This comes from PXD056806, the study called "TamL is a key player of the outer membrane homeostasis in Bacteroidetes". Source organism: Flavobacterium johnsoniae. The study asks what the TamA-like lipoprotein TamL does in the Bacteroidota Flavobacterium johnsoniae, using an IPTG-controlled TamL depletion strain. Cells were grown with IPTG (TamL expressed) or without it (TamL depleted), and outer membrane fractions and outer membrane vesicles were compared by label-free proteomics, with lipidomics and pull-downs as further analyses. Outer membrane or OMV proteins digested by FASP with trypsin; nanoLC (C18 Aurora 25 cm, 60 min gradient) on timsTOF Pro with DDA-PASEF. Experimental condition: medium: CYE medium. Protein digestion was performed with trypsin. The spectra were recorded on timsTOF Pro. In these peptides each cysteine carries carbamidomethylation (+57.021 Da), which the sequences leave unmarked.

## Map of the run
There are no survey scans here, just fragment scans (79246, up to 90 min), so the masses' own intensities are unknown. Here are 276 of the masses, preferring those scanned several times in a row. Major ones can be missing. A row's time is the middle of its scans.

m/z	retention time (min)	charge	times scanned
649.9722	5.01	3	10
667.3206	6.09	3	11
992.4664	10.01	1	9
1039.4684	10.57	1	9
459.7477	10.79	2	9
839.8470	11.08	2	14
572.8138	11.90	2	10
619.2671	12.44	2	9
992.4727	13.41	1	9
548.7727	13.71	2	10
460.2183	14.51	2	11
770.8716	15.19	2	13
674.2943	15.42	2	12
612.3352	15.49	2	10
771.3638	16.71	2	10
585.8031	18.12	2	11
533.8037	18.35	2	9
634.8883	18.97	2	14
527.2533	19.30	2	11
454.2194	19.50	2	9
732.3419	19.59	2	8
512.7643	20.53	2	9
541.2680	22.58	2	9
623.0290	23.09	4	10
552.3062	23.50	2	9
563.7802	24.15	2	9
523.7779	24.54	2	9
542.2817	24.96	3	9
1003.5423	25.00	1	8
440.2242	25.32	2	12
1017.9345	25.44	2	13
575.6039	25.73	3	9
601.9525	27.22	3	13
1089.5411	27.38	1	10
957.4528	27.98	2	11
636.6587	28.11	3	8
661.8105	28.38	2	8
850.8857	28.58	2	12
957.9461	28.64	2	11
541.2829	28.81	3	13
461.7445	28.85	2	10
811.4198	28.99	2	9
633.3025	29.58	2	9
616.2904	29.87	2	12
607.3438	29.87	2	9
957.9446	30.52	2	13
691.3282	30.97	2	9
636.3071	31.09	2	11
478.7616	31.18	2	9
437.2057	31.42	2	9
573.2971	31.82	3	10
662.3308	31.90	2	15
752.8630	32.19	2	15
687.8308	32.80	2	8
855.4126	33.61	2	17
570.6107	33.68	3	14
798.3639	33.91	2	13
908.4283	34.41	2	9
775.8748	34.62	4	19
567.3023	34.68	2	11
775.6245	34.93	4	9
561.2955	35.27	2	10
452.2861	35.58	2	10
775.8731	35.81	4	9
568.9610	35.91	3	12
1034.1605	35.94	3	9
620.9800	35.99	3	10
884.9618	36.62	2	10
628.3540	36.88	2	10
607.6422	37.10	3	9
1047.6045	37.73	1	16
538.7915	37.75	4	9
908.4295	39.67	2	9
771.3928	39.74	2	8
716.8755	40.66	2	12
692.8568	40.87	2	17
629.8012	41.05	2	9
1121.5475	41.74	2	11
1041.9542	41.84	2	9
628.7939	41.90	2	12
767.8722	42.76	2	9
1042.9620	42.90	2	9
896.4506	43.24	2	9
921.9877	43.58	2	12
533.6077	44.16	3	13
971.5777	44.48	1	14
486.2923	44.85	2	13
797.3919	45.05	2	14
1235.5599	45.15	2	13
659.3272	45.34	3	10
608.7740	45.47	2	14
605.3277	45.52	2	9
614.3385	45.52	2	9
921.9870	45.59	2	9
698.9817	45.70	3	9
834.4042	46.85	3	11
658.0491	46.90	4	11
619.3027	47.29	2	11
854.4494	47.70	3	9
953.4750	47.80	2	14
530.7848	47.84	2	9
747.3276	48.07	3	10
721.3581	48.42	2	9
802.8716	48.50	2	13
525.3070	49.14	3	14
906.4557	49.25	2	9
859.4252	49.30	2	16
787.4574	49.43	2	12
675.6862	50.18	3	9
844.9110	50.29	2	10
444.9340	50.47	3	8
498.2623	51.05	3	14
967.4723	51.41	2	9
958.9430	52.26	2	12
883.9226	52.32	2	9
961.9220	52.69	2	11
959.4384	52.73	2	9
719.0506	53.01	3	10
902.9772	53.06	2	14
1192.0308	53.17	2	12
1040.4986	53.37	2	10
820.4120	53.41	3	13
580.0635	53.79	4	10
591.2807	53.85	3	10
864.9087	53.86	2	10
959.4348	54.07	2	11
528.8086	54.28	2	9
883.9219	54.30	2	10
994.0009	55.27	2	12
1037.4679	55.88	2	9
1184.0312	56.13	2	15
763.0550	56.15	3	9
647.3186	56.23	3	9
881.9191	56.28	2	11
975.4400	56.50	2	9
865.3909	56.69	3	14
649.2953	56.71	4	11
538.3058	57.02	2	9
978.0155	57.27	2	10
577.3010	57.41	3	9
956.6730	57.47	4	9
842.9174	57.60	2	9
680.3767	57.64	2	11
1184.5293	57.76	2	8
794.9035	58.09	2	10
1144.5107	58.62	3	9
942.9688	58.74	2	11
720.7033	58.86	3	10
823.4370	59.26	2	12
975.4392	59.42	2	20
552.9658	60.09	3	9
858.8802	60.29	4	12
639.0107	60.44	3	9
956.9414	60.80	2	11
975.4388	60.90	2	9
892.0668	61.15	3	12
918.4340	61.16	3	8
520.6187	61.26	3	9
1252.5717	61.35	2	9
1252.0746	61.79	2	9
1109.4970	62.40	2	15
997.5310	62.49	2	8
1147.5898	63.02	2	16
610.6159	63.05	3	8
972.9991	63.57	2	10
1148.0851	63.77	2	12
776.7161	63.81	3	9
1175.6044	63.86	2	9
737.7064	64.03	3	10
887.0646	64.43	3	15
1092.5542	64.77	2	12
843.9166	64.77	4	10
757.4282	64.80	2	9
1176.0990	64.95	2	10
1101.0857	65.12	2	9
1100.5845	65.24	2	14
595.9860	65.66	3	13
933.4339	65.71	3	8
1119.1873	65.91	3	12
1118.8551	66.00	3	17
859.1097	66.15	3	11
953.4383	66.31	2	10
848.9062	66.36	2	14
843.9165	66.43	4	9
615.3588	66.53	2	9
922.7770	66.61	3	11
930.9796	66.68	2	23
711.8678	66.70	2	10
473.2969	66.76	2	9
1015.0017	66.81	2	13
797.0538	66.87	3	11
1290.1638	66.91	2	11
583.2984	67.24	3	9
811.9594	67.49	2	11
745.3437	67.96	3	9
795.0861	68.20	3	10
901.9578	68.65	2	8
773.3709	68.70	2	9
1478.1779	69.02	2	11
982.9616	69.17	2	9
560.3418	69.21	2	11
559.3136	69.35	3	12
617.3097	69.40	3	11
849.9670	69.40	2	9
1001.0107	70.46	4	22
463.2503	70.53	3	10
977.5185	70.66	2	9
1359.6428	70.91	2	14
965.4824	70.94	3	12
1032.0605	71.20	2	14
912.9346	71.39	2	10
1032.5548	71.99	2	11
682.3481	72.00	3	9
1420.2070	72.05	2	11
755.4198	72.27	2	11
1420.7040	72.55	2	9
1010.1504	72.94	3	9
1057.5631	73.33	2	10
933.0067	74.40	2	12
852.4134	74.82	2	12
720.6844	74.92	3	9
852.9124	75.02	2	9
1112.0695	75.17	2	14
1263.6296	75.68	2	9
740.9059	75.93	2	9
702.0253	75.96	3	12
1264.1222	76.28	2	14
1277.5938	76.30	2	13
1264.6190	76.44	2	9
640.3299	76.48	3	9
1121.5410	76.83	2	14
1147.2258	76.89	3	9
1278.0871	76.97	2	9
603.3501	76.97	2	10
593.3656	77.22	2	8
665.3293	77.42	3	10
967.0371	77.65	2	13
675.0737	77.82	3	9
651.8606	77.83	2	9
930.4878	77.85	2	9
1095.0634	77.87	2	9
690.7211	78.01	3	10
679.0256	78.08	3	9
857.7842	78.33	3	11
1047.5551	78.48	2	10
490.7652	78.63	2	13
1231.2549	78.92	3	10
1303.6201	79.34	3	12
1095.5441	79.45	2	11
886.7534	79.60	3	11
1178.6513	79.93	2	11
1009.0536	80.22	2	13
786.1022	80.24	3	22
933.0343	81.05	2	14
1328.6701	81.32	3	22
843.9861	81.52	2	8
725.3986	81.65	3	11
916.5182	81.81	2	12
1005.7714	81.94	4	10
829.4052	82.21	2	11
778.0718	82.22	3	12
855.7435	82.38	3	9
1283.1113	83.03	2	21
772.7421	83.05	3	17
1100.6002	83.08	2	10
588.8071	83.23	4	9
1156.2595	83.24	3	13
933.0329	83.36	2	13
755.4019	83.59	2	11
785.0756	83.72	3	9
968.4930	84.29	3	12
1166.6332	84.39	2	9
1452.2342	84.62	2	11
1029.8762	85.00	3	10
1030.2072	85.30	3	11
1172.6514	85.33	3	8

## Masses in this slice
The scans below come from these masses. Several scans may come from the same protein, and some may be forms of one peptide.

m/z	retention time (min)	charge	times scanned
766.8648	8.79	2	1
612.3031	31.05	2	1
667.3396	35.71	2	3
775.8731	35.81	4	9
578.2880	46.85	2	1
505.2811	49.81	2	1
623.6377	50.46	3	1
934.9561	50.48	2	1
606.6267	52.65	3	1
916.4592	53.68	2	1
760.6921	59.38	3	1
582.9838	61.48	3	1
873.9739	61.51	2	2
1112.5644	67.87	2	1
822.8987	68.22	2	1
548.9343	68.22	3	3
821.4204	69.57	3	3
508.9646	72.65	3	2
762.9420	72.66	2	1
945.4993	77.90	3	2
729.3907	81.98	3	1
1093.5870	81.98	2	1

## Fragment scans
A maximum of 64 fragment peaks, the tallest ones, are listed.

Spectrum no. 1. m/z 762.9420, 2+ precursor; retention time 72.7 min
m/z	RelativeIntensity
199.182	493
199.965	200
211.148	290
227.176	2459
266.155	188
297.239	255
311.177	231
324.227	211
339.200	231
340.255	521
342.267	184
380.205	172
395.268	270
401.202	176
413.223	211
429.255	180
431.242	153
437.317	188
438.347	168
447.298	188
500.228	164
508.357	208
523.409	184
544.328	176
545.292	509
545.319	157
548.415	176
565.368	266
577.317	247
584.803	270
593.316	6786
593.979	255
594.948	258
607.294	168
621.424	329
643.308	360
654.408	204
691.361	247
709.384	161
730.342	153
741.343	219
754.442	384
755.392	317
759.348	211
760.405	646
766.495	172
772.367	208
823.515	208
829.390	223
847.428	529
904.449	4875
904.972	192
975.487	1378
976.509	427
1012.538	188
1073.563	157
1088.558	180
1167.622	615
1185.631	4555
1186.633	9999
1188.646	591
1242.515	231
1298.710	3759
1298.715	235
Match: IIIPLAGSSEIFHK
Match probability: 0.99
Runners-up: none in contention
Protein: Nucleotidyl transferase (Fjoh_0349, A5FN27)
Annotation:
ion	m/z
a2	199.182
b2	227.176
int. IIP	324.227
int. PLAG	339.200
b3	340.255
int. IPLA	395.268
y3	431.242
b4	437.317
y4	544.328
y11-NH3^2	584.803
y11^2	593.316
b6	621.424
precursor-NH3^2	754.442
y6	760.405
y7	847.428
y8	904.449
y9	975.487
y10	1088.558
y11-H2O	1167.622
y11	1185.631
y12	1298.710

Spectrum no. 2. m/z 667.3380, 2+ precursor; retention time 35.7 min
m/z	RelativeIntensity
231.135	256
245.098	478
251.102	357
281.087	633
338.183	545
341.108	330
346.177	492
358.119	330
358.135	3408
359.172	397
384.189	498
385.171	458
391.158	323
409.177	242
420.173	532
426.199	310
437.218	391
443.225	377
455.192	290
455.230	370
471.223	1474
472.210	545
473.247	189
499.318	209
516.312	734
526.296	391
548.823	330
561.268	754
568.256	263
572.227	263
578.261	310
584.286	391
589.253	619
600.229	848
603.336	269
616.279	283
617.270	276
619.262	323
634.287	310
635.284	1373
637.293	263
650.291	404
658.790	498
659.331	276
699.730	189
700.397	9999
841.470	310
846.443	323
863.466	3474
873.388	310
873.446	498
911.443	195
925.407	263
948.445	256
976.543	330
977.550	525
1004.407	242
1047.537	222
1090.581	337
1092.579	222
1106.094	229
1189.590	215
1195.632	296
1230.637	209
Match: DQNLYPSAAQVK
Match probability: 0.99
Runners-up: none in contention
Protein: SusC-like TonB-dependent receptor (Fjoh_2020, A5FIC3)
Annotation:
ion	m/z
b3-NH3	341.108
b3	358.135
a4	443.225
b4	471.223
y5	516.312
y6	603.336
b5-H2O	616.279
b5	634.287
y7	700.397
y8-NH3	846.443
y8	863.466
y9	976.543
y10	1090.581

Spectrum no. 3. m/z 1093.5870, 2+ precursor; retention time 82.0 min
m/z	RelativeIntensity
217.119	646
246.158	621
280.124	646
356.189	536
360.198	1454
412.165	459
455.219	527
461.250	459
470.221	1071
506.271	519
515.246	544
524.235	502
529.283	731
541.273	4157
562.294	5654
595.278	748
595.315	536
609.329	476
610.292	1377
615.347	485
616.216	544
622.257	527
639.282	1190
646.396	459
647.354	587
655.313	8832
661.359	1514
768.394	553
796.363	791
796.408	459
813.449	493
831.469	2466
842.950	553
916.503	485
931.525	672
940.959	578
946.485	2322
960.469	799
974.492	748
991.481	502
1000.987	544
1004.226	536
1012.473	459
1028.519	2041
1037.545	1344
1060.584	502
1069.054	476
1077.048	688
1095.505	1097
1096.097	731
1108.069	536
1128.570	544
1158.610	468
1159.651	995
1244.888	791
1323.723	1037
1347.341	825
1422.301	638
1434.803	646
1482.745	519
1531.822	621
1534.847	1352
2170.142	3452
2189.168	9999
Match: NLQNANPLYVIDGLVTTANR
Match probability: 0.99
Runners-up: none in contention
Protein: SusC-like TonB-dependent receptor (Fjoh_2020, A5FIC3)
Annotation:
ion	m/z
b3	356.189
y3	360.198
y4	461.250
b5	541.273
y5	562.294
b6	655.313
y6	661.359
y8-H2O	813.449
y8	831.469
y9	946.485
b9	1028.519
y13	1434.803
y14	1531.822

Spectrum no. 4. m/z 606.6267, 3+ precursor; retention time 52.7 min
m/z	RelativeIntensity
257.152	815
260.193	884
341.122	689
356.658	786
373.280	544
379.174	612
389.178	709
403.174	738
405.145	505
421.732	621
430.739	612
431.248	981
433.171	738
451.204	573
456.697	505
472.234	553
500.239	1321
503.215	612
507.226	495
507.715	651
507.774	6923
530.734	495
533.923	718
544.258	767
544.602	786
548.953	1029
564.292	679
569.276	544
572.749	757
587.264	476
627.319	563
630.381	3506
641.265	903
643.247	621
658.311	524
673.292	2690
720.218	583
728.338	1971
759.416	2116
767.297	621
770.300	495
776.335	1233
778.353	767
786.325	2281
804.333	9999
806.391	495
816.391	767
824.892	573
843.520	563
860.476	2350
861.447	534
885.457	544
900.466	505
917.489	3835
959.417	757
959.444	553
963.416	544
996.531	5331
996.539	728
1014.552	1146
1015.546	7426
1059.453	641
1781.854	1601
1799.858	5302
Match: GLYHDSMPGTEEQLLK
Match probability: 0.99
Runners-up: none in contention
Protein: Tyrosine--tRNA ligase (tyrS, A5FMI1)
Annotation:
ion	m/z
y2	260.193
y3	373.280
y7-H2O^2	421.732
y7^2	430.739
b8^2	451.204
y9^2	507.774
y10-H2O^2	564.292
y5	630.381
b6	673.292
y6	759.416
a7	776.335
b7-H2O	786.325
b7	804.333
y7	860.476
y8-NH3	900.466
y8	917.489
y9-H2O	996.539
y9	1014.552
b10	1059.453

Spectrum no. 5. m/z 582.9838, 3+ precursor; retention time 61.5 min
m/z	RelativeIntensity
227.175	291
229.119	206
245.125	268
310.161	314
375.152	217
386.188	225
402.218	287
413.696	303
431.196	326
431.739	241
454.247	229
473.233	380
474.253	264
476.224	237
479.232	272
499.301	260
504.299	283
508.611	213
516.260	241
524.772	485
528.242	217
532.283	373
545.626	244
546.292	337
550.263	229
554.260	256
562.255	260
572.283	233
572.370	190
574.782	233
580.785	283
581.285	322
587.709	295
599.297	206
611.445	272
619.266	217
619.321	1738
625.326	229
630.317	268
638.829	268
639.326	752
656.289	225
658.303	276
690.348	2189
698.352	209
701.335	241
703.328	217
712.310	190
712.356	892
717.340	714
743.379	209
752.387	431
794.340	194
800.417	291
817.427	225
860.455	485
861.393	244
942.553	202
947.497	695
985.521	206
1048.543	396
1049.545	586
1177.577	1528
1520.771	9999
Match: ILPFVETSGLASDNRK
Match probability: 0.99
Runners-up: none in contention
Protein: 1-acyl-sn-glycerol-3-phosphate acyltransferase (Fjoh_0989, A5FLA3)
Annotation:
ion	m/z
b2	227.175
int. VE	229.119
y5^2	310.161
int. ETSG	375.152
y7^2	402.218
y9^2	474.253
y10-NH3^2	516.260
y10^2	524.772
y4	532.283
y11-NH3^2	580.785
y11-NH3^2 M+1	581.285
y5	619.321
y12-NH3^2	630.317
y12^2	638.829
y6	690.348
y13^2	712.356
y14-NH3^2	752.387
y15^2	817.427
y8	860.455
y9	947.497
y10	1048.543
y11	1177.577
y14	1520.771

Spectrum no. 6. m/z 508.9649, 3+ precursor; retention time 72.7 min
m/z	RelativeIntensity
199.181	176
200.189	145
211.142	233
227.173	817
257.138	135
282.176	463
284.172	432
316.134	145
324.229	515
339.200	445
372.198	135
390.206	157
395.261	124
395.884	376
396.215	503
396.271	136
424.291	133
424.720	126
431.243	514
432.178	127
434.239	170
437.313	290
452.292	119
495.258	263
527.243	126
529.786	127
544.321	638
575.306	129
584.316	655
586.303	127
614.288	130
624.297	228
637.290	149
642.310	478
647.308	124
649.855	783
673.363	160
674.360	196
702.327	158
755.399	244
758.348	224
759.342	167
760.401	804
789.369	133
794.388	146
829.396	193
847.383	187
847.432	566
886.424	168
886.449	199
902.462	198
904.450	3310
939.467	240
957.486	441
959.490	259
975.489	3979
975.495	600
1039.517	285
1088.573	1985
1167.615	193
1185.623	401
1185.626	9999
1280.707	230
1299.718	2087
The same neutral mass as scan 1, at another charge and at about the same time. Shared peaks include that scan's y3, y4, y6, y7, y8, y9, y10 and y11.
Match: IIIPLAGSSEIFHK
Match probability: 0.99
Runners-up: none in contention
Protein: Nucleotidyl transferase (Fjoh_0349, A5FN27)
Annotation:
ion	m/z
a2	199.181
int. IP	211.142
b2	227.173
y2	284.172
int. IIP	324.229
y3	431.243
b4	437.313
y4	544.321
y11-H2O^2	584.316
y12^2	649.855
y5	673.363
y6	760.401
y7	847.432
y8-H2O	886.449
y8	904.450
y9-H2O	957.486
y9	975.489
y10	1088.573
y11-H2O	1167.615
y11	1185.626
y12-H2O	1280.707

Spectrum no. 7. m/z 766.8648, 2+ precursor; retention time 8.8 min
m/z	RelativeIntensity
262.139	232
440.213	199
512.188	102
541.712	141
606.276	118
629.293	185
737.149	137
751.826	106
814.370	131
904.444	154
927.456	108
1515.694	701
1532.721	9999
Match: KDVNGDGQITNEDK
Match probability: 0.90
Runners-up: none in contention
Protein: SusC-like TonB-dependent receptor (Fjoh_2020, A5FIC3)
Annotation:
ion	m/z
y2	262.139
b4-NH3	440.213
y5	606.276
b6	629.293
b8	814.370
y8	904.444
b9	927.456
precursor	1532.721

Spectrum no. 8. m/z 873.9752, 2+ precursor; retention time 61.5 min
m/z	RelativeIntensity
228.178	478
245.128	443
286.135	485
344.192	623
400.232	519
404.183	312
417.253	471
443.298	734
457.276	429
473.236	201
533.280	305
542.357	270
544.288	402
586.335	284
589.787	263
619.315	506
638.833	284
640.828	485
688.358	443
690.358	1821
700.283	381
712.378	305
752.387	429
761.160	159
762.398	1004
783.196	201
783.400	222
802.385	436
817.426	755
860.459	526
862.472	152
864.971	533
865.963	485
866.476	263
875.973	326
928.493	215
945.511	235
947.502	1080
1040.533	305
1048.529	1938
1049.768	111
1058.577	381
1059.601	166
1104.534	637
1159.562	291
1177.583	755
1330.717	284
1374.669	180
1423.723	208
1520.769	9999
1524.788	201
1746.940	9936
Same neutral mass as scan 5, at another charge and at about the same time. The peaks in common include scan 5's y6, y8, y9, y10, y11, y12^2, y14 and y15^2.
Match: ILPFVETSGLASDNRK
Match probability: 0.99
Runners-up: none in contention
Protein: 1-acyl-sn-glycerol-3-phosphate acyltransferase (Fjoh_0989, A5FLA3)
Annotation:
ion	m/z
int. PF	245.128
y3-NH3	400.232
y3	417.253
int. PFVE	473.236
y5	619.315
y12^2	638.833
y6	690.358
y14-NH3^2	752.387
y15^2	817.426
y8	860.459
precursor-H2O^2	864.971
y9	947.502
y10	1048.529
y11-H2O	1159.562
y11	1177.583
y13	1423.723
y14	1520.769
precursor	1746.940

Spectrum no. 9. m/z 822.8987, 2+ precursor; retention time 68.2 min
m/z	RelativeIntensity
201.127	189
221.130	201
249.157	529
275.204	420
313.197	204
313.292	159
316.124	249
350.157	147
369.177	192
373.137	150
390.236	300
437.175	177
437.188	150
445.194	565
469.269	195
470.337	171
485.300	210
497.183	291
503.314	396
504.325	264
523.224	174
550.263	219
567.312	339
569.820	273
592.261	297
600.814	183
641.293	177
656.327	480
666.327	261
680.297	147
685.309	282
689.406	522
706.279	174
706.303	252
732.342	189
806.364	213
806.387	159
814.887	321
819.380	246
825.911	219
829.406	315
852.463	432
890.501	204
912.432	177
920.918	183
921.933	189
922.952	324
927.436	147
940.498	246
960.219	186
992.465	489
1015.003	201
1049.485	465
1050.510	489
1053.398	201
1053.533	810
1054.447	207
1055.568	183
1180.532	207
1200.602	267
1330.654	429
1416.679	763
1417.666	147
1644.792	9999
Match: DLSEFNSYWLDKK
Match probability: 0.99
Runners-up: none in contention
Protein: Nucleotidyl transferase (Fjoh_0349, A5FN27)
Annotation:
ion	m/z
a2	201.127
y2	275.204
y3	390.236
b4	445.194
y4-H2O	485.300
y4	503.314
int. SYWL	550.263
b5	592.261
y9^2	600.814
y10-H2O^2	656.327
y5	689.406
b6	706.303
y6	852.463
y8	1053.533
y9	1200.602
y11	1416.679
precursor	1644.792

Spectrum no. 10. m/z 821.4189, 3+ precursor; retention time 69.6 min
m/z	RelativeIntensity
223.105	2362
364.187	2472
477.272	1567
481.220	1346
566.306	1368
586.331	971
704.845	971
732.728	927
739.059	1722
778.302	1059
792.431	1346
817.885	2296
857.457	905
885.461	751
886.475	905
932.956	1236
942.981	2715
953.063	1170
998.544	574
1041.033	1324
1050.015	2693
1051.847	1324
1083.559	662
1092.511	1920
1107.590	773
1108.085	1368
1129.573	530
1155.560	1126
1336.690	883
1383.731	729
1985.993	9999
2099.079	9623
Match: SYILTDGENVIQTAEKNPISNR
Match probability: 0.90
Runners-up: none in contention
Protein: Nucleotidyl transferase (Fjoh_0349, A5FN27)
Annotation:
ion	m/z
a2	223.105
b3	364.187
b4	477.272
y5	586.331
y14^2	792.431
y16^2	885.461
y17^2	942.981
y19-H2O^2	1041.033
y18	1985.993
y19	2099.079

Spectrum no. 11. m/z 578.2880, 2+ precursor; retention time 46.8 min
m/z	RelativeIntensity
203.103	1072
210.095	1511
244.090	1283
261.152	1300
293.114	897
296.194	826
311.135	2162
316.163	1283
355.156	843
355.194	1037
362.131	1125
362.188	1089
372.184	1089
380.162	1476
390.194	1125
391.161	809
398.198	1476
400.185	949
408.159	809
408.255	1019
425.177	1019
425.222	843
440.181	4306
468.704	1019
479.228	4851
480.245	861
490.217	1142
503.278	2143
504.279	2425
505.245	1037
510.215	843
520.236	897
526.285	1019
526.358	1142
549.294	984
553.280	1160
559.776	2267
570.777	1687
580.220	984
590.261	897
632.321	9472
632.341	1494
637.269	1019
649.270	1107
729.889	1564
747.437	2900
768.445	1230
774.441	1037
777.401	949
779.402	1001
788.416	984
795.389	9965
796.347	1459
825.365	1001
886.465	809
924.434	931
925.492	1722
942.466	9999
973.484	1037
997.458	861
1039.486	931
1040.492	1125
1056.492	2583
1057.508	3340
Match: VNFYEIENK
Match probability: 0.99
Runners-up: none in contention
Protein: Nucleotidyl transferase (Fjoh_0349, A5FN27)
Annotation:
ion	m/z
y2	261.152
y3-H2O	372.184
y3	390.194
y6^2	398.198
int. NFY	425.177
int. FYE	440.181
y4	503.278
y8-NH3^2	520.236
y5	632.321
y6	795.389
y7-H2O	924.434
y7	942.466
y8-NH3	1039.486
y8-NH3 M+1	1040.492
y8	1056.492

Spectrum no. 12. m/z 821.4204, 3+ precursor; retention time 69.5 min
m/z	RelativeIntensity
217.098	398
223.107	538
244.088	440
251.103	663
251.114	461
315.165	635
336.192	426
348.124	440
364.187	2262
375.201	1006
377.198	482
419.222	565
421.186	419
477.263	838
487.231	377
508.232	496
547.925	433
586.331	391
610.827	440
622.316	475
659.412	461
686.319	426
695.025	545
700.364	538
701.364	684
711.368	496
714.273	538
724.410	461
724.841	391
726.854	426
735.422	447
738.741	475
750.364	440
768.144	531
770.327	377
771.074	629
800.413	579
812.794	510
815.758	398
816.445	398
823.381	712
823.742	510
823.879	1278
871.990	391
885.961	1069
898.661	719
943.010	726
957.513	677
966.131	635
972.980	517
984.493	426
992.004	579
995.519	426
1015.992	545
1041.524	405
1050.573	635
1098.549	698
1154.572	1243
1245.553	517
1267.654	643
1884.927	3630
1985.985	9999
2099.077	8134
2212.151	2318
The same precursor as scan 10 and at about the same time. Shared peaks include that scan's b3, b4, y5, y18 and y19.
Match: SYILTDGENVIQTAEKNPISNR
Match probability: 0.70
Runners-up: none in contention
Protein: Nucleotidyl transferase (Fjoh_0349, A5FN27), if the peptide is right
Annotation:
ion	m/z
a2	223.107
b2	251.103
int. ISN	315.165
a3	336.192
b3	364.187
b4	477.263
y5	586.331
y6	700.364
b7	750.364
precursor-NH3^3	815.758
y8	957.513
y18-H2O^2	984.493
y19-NH3^2	1041.524
y17	1884.927
y18	1985.985
y19	2099.077
y20	2212.151

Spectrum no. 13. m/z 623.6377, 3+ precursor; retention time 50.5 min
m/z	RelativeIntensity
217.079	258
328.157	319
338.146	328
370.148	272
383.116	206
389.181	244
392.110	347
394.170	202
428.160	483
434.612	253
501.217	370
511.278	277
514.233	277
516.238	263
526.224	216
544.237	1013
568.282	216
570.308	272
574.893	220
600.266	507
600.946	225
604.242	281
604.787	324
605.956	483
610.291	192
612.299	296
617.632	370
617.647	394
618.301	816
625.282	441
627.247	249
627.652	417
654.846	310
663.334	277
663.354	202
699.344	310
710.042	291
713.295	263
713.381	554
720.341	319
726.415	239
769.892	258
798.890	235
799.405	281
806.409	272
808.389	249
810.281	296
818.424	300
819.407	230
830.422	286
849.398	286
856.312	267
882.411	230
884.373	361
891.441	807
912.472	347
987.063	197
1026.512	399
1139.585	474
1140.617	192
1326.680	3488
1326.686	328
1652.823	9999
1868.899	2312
Match: SEGGNVWLDADKTSVYK
Match probability: 0.90
Runners-up: none in contention
Protein: Tyrosine--tRNA ligase (tyrS, A5FMI1)
Annotation:
ion	m/z
b2	217.079
a6	516.238
b6-H2O	526.224
b6	544.237
y10^2	570.308
precursor-H2O^3	617.632
y11^2	663.334
b7-NH3	713.295
y13^2	769.892
y16^2	891.441
y9	1026.512
y10	1139.585
y15	1652.823
precursor	1868.899

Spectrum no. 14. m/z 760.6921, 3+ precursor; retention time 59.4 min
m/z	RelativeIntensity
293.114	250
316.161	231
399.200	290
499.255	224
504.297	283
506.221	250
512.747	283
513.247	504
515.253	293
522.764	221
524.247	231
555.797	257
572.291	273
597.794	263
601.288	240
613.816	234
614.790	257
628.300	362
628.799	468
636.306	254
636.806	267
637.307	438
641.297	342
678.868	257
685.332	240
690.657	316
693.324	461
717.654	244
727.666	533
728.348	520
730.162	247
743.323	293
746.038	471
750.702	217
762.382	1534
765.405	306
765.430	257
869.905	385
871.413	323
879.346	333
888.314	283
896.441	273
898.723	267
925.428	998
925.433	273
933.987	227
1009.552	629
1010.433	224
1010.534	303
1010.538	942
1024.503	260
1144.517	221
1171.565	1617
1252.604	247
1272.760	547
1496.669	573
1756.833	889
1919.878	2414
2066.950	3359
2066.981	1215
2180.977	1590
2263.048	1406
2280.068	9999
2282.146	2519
Compared with scan 11, this peptide measures about 1124.49 Da heavier. Shifted by that mass: that scan's y5 to 1756.833 (y14 here), y6 to 1919.878 (y15 here), y7 to 2066.950 (y16 here), y8 to 2180.977 (y17 here).
Match: VNFYEIENKDYHSFYSPK
Match probability: 0.90
Runners-up: none in contention
Protein: Nucleotidyl transferase (Fjoh_0349, A5FN27)
Annotation:
ion	m/z
b4	524.247
y10^2	636.306
y10^2 M+1	636.806
y11^2	693.324
y17^3	727.666
y6	728.348
y14-H2O^2	869.905
b16-NH3^2	1010.433
b10	1252.604
y12-H2O	1496.669
y14	1756.833
y15	1919.878
y16	2066.950
y17	2180.977
precursor	2280.068

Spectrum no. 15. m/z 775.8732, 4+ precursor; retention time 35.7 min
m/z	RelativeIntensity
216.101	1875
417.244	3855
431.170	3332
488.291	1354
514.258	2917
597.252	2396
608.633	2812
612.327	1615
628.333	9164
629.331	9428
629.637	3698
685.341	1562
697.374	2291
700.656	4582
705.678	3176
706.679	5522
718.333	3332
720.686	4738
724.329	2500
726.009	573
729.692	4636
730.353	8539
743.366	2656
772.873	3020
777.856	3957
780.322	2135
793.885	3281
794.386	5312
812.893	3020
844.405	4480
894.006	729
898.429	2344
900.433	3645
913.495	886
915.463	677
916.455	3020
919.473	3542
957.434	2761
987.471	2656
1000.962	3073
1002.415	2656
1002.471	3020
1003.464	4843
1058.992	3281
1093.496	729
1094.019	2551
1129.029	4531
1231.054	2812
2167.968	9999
Match: TTAQIHTNYRDGLDVNSNNAATNPNGVNK picked at isotope +1
Match probability: 0.90
Runners-up: none in contention
Protein: Outer membrane protein beta-barrel domain-containing protein (Fjoh_1311, A5FKD0)
Annotation:
ion	m/z
y4	417.244
y5-NH3	514.258
y6	628.333
y6 M+1	629.331
b17^3	629.637
b19^3	705.678
b14^2	793.885
b14^2 M+1	794.386
b16^2	900.433
y19^2	957.434
b18^2	1000.962
b20^2	1093.496
b21^2	1129.029

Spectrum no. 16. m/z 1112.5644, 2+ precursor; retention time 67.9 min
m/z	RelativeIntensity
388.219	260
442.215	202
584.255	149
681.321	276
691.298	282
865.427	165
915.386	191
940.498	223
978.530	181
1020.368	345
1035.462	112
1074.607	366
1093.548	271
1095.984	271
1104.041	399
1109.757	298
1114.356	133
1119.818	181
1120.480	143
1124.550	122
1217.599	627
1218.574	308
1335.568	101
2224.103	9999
Match: NFGHQPIALVGGATGMIGDPSGK
Match probability: 0.60
Runners-up: none in contention
Protein: Tyrosine--tRNA ligase (tyrS, A5FMI1), if the peptide is right
Annotation:
ion	m/z
y4	388.219
b5	584.255
b6	681.321
b8	865.427
b9	978.530
precursor-NH3^2	1104.041

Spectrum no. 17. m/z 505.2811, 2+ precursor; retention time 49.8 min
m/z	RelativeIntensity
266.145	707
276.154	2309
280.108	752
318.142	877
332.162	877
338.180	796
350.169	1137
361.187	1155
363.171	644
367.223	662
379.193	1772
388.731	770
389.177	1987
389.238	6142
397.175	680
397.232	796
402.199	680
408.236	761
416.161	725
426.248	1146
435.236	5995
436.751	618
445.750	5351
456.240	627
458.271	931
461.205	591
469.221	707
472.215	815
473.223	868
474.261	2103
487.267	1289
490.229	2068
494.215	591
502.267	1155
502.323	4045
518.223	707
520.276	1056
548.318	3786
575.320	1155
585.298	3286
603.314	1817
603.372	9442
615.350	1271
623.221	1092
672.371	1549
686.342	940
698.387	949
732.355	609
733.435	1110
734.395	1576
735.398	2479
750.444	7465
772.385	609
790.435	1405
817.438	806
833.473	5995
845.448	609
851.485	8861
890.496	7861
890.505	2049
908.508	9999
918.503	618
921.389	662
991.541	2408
Match: TGTFTLIEK
Match probability: 0.99
Runners-up: none in contention
Protein: Cell wall anchor protein (SAMN05444388_104288, A0A1M5MSK1)
Annotation:
ion	m/z
y2	276.154
int. TFT-H2O	332.162
int. TFT	350.169
b4-H2O	389.177
y3	389.238
y7^2	426.248
y8-H2O^2	445.750
b5-H2O	490.229
y4	502.323
b6-H2O	603.314
y5	603.372
b7	734.395
y6	750.444
y7-H2O	833.473
b8-H2O	845.448
y7	851.485
y8-H2O	890.496
y8	908.508

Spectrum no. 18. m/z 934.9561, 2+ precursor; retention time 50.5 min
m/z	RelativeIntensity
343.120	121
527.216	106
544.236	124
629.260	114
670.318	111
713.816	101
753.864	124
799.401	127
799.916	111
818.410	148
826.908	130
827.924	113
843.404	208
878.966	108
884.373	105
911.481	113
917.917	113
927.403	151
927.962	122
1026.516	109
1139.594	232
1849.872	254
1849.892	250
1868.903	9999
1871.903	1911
The same neutral mass as scan 13, at another charge and at about the same time. Recurring here: scan 13's b6, y9 and y10.
Match: SEGGNVWLDADKTSVYK
Match probability: 0.90
Runners-up: none in contention
Protein: Tyrosine--tRNA ligase (tyrS, A5FMI1)
Annotation:
ion	m/z
b6-NH3	527.216
b6	544.236
y15-NH3^2	818.410
y15^2	826.908
b8	843.404
y8	911.481
y9	1026.516
y10	1139.594
precursor	1868.903

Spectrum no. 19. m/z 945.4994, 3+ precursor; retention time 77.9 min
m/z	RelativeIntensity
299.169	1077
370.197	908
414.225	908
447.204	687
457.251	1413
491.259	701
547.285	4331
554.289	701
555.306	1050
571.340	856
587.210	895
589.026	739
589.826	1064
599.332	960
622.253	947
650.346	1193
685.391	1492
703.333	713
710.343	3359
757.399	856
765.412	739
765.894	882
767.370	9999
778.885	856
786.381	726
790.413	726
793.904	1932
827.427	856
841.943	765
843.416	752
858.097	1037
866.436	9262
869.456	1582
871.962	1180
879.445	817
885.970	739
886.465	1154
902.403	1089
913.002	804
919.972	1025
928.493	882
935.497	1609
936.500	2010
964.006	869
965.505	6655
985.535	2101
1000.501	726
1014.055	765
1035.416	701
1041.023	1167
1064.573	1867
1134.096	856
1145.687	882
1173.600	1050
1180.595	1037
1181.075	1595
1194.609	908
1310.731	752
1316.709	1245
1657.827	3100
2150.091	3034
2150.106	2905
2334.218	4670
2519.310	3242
Match: TTINAALAEDATKLDEIVVVGYGSQQK
Match probability: 0.90
Runners-up: none in contention
Protein: SusC-like TonB-dependent receptor (Fjoh_2020, A5FIC3)
Annotation:
ion	m/z
int. INA	299.169
y5	547.285
b6-H2O	554.289
b7	685.391
y6	710.343
y7	767.370
y8	866.436
b17^2	885.970
b17^2 M+1	886.465
b18^2	935.497
y9	965.505
b10	1000.501
y10	1064.573
y23-NH3^2	1194.609
y25^2	1316.709
b16	1657.827
y20	2150.091
y22	2334.218
y24	2519.310

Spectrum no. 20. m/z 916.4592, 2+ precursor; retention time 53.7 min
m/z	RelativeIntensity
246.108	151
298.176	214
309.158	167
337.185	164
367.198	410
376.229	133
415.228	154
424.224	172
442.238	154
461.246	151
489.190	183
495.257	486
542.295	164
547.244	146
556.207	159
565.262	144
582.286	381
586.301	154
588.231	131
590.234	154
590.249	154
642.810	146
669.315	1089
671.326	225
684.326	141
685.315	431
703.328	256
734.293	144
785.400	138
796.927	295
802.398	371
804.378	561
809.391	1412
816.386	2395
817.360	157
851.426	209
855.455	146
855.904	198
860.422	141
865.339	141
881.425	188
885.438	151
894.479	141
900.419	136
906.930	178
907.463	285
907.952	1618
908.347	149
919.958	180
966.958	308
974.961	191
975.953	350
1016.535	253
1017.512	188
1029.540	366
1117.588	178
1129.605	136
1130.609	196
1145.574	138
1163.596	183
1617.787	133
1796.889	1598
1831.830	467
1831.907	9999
Match: ITTGSDQTLVFSSQGYK
Match probability: 0.99
Runners-up: none in contention
Protein: SusC-like TonB-dependent receptor (Fjoh_2020, A5FIC3)
Annotation:
ion	m/z
int. TGS	246.108
b3-H2O	298.176
y3	367.198
b5-H2O	442.238
y4	495.257
y5-NH3	565.262
y5	582.286
y6	669.315
b7-H2O	685.315
b7	703.328
b8	804.378
y15^2	809.391
y7	816.386
b9-NH3	900.419
precursor-H2O^2	907.463
precursor-NH3^2	907.952
b10	1016.535
y10	1129.605
b11-H2O	1145.574
b11	1163.596
y15	1617.787
precursor	1831.907

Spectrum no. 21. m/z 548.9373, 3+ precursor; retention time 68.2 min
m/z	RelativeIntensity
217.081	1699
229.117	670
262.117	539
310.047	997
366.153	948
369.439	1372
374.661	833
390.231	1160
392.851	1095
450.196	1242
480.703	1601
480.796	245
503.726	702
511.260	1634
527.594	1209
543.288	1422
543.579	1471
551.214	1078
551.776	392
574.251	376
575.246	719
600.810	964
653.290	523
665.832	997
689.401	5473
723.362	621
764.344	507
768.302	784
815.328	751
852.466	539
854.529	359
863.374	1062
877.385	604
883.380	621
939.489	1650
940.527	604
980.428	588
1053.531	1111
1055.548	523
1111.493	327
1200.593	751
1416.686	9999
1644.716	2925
Same neutral mass as scan 9, in a different charge state and at about the same time. Recurring here: that scan's y3, y5, y6, y8, y9, y9^2 and y11.
Match: DLSEFNSYWLDKK
Match probability: 0.99
Runners-up: none in contention
Protein: Nucleotidyl transferase (Fjoh_0349, A5FN27)
Annotation:
ion	m/z
int. SE	217.081
b2	229.117
int. FN	262.117
y3	390.231
int. WLDK	543.288
b5-H2O	574.251
y9^2	600.810
y5	689.401
y6	852.466
y7	939.489
y8	1053.531
y9	1200.593
y11	1416.686

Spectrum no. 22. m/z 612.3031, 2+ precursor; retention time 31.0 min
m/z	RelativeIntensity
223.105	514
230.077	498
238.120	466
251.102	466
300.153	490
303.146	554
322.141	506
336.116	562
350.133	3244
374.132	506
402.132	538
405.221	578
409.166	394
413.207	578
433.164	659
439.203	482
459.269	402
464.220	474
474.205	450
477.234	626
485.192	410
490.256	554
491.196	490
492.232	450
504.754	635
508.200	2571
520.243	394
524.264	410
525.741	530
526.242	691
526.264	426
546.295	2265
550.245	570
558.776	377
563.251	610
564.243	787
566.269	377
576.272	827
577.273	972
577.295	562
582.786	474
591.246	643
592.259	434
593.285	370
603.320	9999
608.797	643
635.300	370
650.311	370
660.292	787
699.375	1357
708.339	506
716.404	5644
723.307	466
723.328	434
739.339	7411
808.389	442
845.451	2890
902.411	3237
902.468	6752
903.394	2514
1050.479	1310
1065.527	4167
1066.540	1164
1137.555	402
Match: ASYGELGSGNIR
Match probability: 0.99
Runners-up: none in contention
Protein: SusC-like TonB-dependent receptor (Fjoh_2020, A5FIC3)
Annotation:
ion	m/z
int. SY	251.102
int. GEL	300.153
b3	322.141
int. YGE	350.133
y4	459.269
b5	508.200
y10-H2O^2	524.264
y5	546.295
y6	603.320
b7-H2O	660.292
y7-NH3	699.375
y7	716.404
y8	845.451
y9	902.468
y10	1065.527
y10 M+1	1066.540

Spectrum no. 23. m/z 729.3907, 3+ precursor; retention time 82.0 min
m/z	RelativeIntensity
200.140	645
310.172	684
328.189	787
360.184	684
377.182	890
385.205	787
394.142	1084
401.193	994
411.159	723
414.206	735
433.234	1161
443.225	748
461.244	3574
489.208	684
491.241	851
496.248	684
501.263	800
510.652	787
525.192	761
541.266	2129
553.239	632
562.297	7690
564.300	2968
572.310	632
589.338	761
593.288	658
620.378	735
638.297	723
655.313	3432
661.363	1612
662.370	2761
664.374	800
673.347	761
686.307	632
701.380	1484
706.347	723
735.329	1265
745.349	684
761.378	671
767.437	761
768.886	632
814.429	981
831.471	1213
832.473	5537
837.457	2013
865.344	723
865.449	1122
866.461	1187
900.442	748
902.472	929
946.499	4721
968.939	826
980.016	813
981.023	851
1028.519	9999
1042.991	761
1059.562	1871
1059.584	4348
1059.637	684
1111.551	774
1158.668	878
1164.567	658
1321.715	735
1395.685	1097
The same neutral mass as scan 3, in a different charge state and at about the same time. Recurring here: scan 3's b5, b6, b9, y4, y5, y6, y8 and y9.
Match: NLQNANPLYVIDGLVTTANR
Match probability: 0.99
Runners-up: none in contention
Protein: SusC-like TonB-dependent receptor (Fjoh_2020, A5FIC3)
Annotation:
ion	m/z
a2	200.140
int. VID	328.189
y4	461.244
b5	541.266
y5	562.297
b6-NH3	638.297
b6	655.313
y6	661.363
y8-NH3	814.429
y8	831.471
a8	837.457
b8	865.449
y9	946.499
y18^2	980.016
b9	1028.519
y10	1059.584
y11	1158.668
y12	1321.715
b13-NH3	1395.685

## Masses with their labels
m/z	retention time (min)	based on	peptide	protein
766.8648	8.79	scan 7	KDVNGDGQITNEDK	SusC-like TonB-dependent receptor (A5FIC3)
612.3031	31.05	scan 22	ASYGELGSGNIR	SusC-like TonB-dependent receptor (A5FIC3)
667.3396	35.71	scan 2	DQNLYPSAAQVK	SusC-like TonB-dependent receptor (A5FIC3)
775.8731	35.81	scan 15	TTAQIHTNYRDGLDVNSNNAATNPNGVNK picked at isotope +1	Outer membrane protein beta-barrel domain-containing protein (A5FKD0)
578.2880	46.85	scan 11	VNFYEIENK	Nucleotidyl transferase (A5FN27)
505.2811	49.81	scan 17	TGTFTLIEK	Cell wall anchor protein (A0A1M5MSK1)
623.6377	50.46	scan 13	SEGGNVWLDADKTSVYK	tyrS
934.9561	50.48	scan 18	SEGGNVWLDADKTSVYK	tyrS
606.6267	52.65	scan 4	GLYHDSMPGTEEQLLK	tyrS
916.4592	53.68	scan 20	ITTGSDQTLVFSSQGYK	SusC-like TonB-dependent receptor (A5FIC3)
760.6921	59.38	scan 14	VNFYEIENKDYHSFYSPK	Nucleotidyl transferase (A5FN27)
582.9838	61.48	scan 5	ILPFVETSGLASDNRK	1-acyl-sn-glycerol-3-phosphate acyltransferase (A5FLA3)
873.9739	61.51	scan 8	ILPFVETSGLASDNRK	1-acyl-sn-glycerol-3-phosphate acyltransferase (A5FLA3)
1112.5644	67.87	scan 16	NFGHQPIALVGGATGMIGDPSGK (uncertain)	tyrS, if the peptide is right
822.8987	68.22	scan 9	DLSEFNSYWLDKK	Nucleotidyl transferase (A5FN27)
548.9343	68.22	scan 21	DLSEFNSYWLDKK	Nucleotidyl transferase (A5FN27)
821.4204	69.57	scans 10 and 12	SYILTDGENVIQTAEKNPISNR	Nucleotidyl transferase (A5FN27)
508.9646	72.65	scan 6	IIIPLAGSSEIFHK	Nucleotidyl transferase (A5FN27)
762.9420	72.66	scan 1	IIIPLAGSSEIFHK	Nucleotidyl transferase (A5FN27)
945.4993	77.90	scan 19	TTINAALAEDATKLDEIVVVGYGSQQK	SusC-like TonB-dependent receptor (A5FIC3)
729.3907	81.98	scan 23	NLQNANPLYVIDGLVTTANR	SusC-like TonB-dependent receptor (A5FIC3)
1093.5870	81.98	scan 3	NLQNANPLYVIDGLVTTANR	SusC-like TonB-dependent receptor (A5FIC3)

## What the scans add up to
- Scans 1, 6, 9, 10, 11, 14 and 21: 5 peptides of Nucleotidyl transferase (Fjoh_0349, A5FN27). These scans cover residues 4-17, 117-129, 145-166 and 214-231 of its 240 residues. Scan 12 may belong here too.
- Scans 2, 3, 7, 19, 20, 22 and 23: 6 peptides of SusC-like TonB-dependent receptor (Fjoh_2020, A5FIC3). These scans cover residues 70-86, 96-122, 177-196, 616-627, 646-657 and 819-832 of its 1005 residues.
- Scans 4, 13 and 18: 2 peptides of Tyrosine--tRNA ligase (tyrS, A5FMI1). These scans cover residues 12-27 and 238-254 of its 431 residues. Scan 16 may belong here too.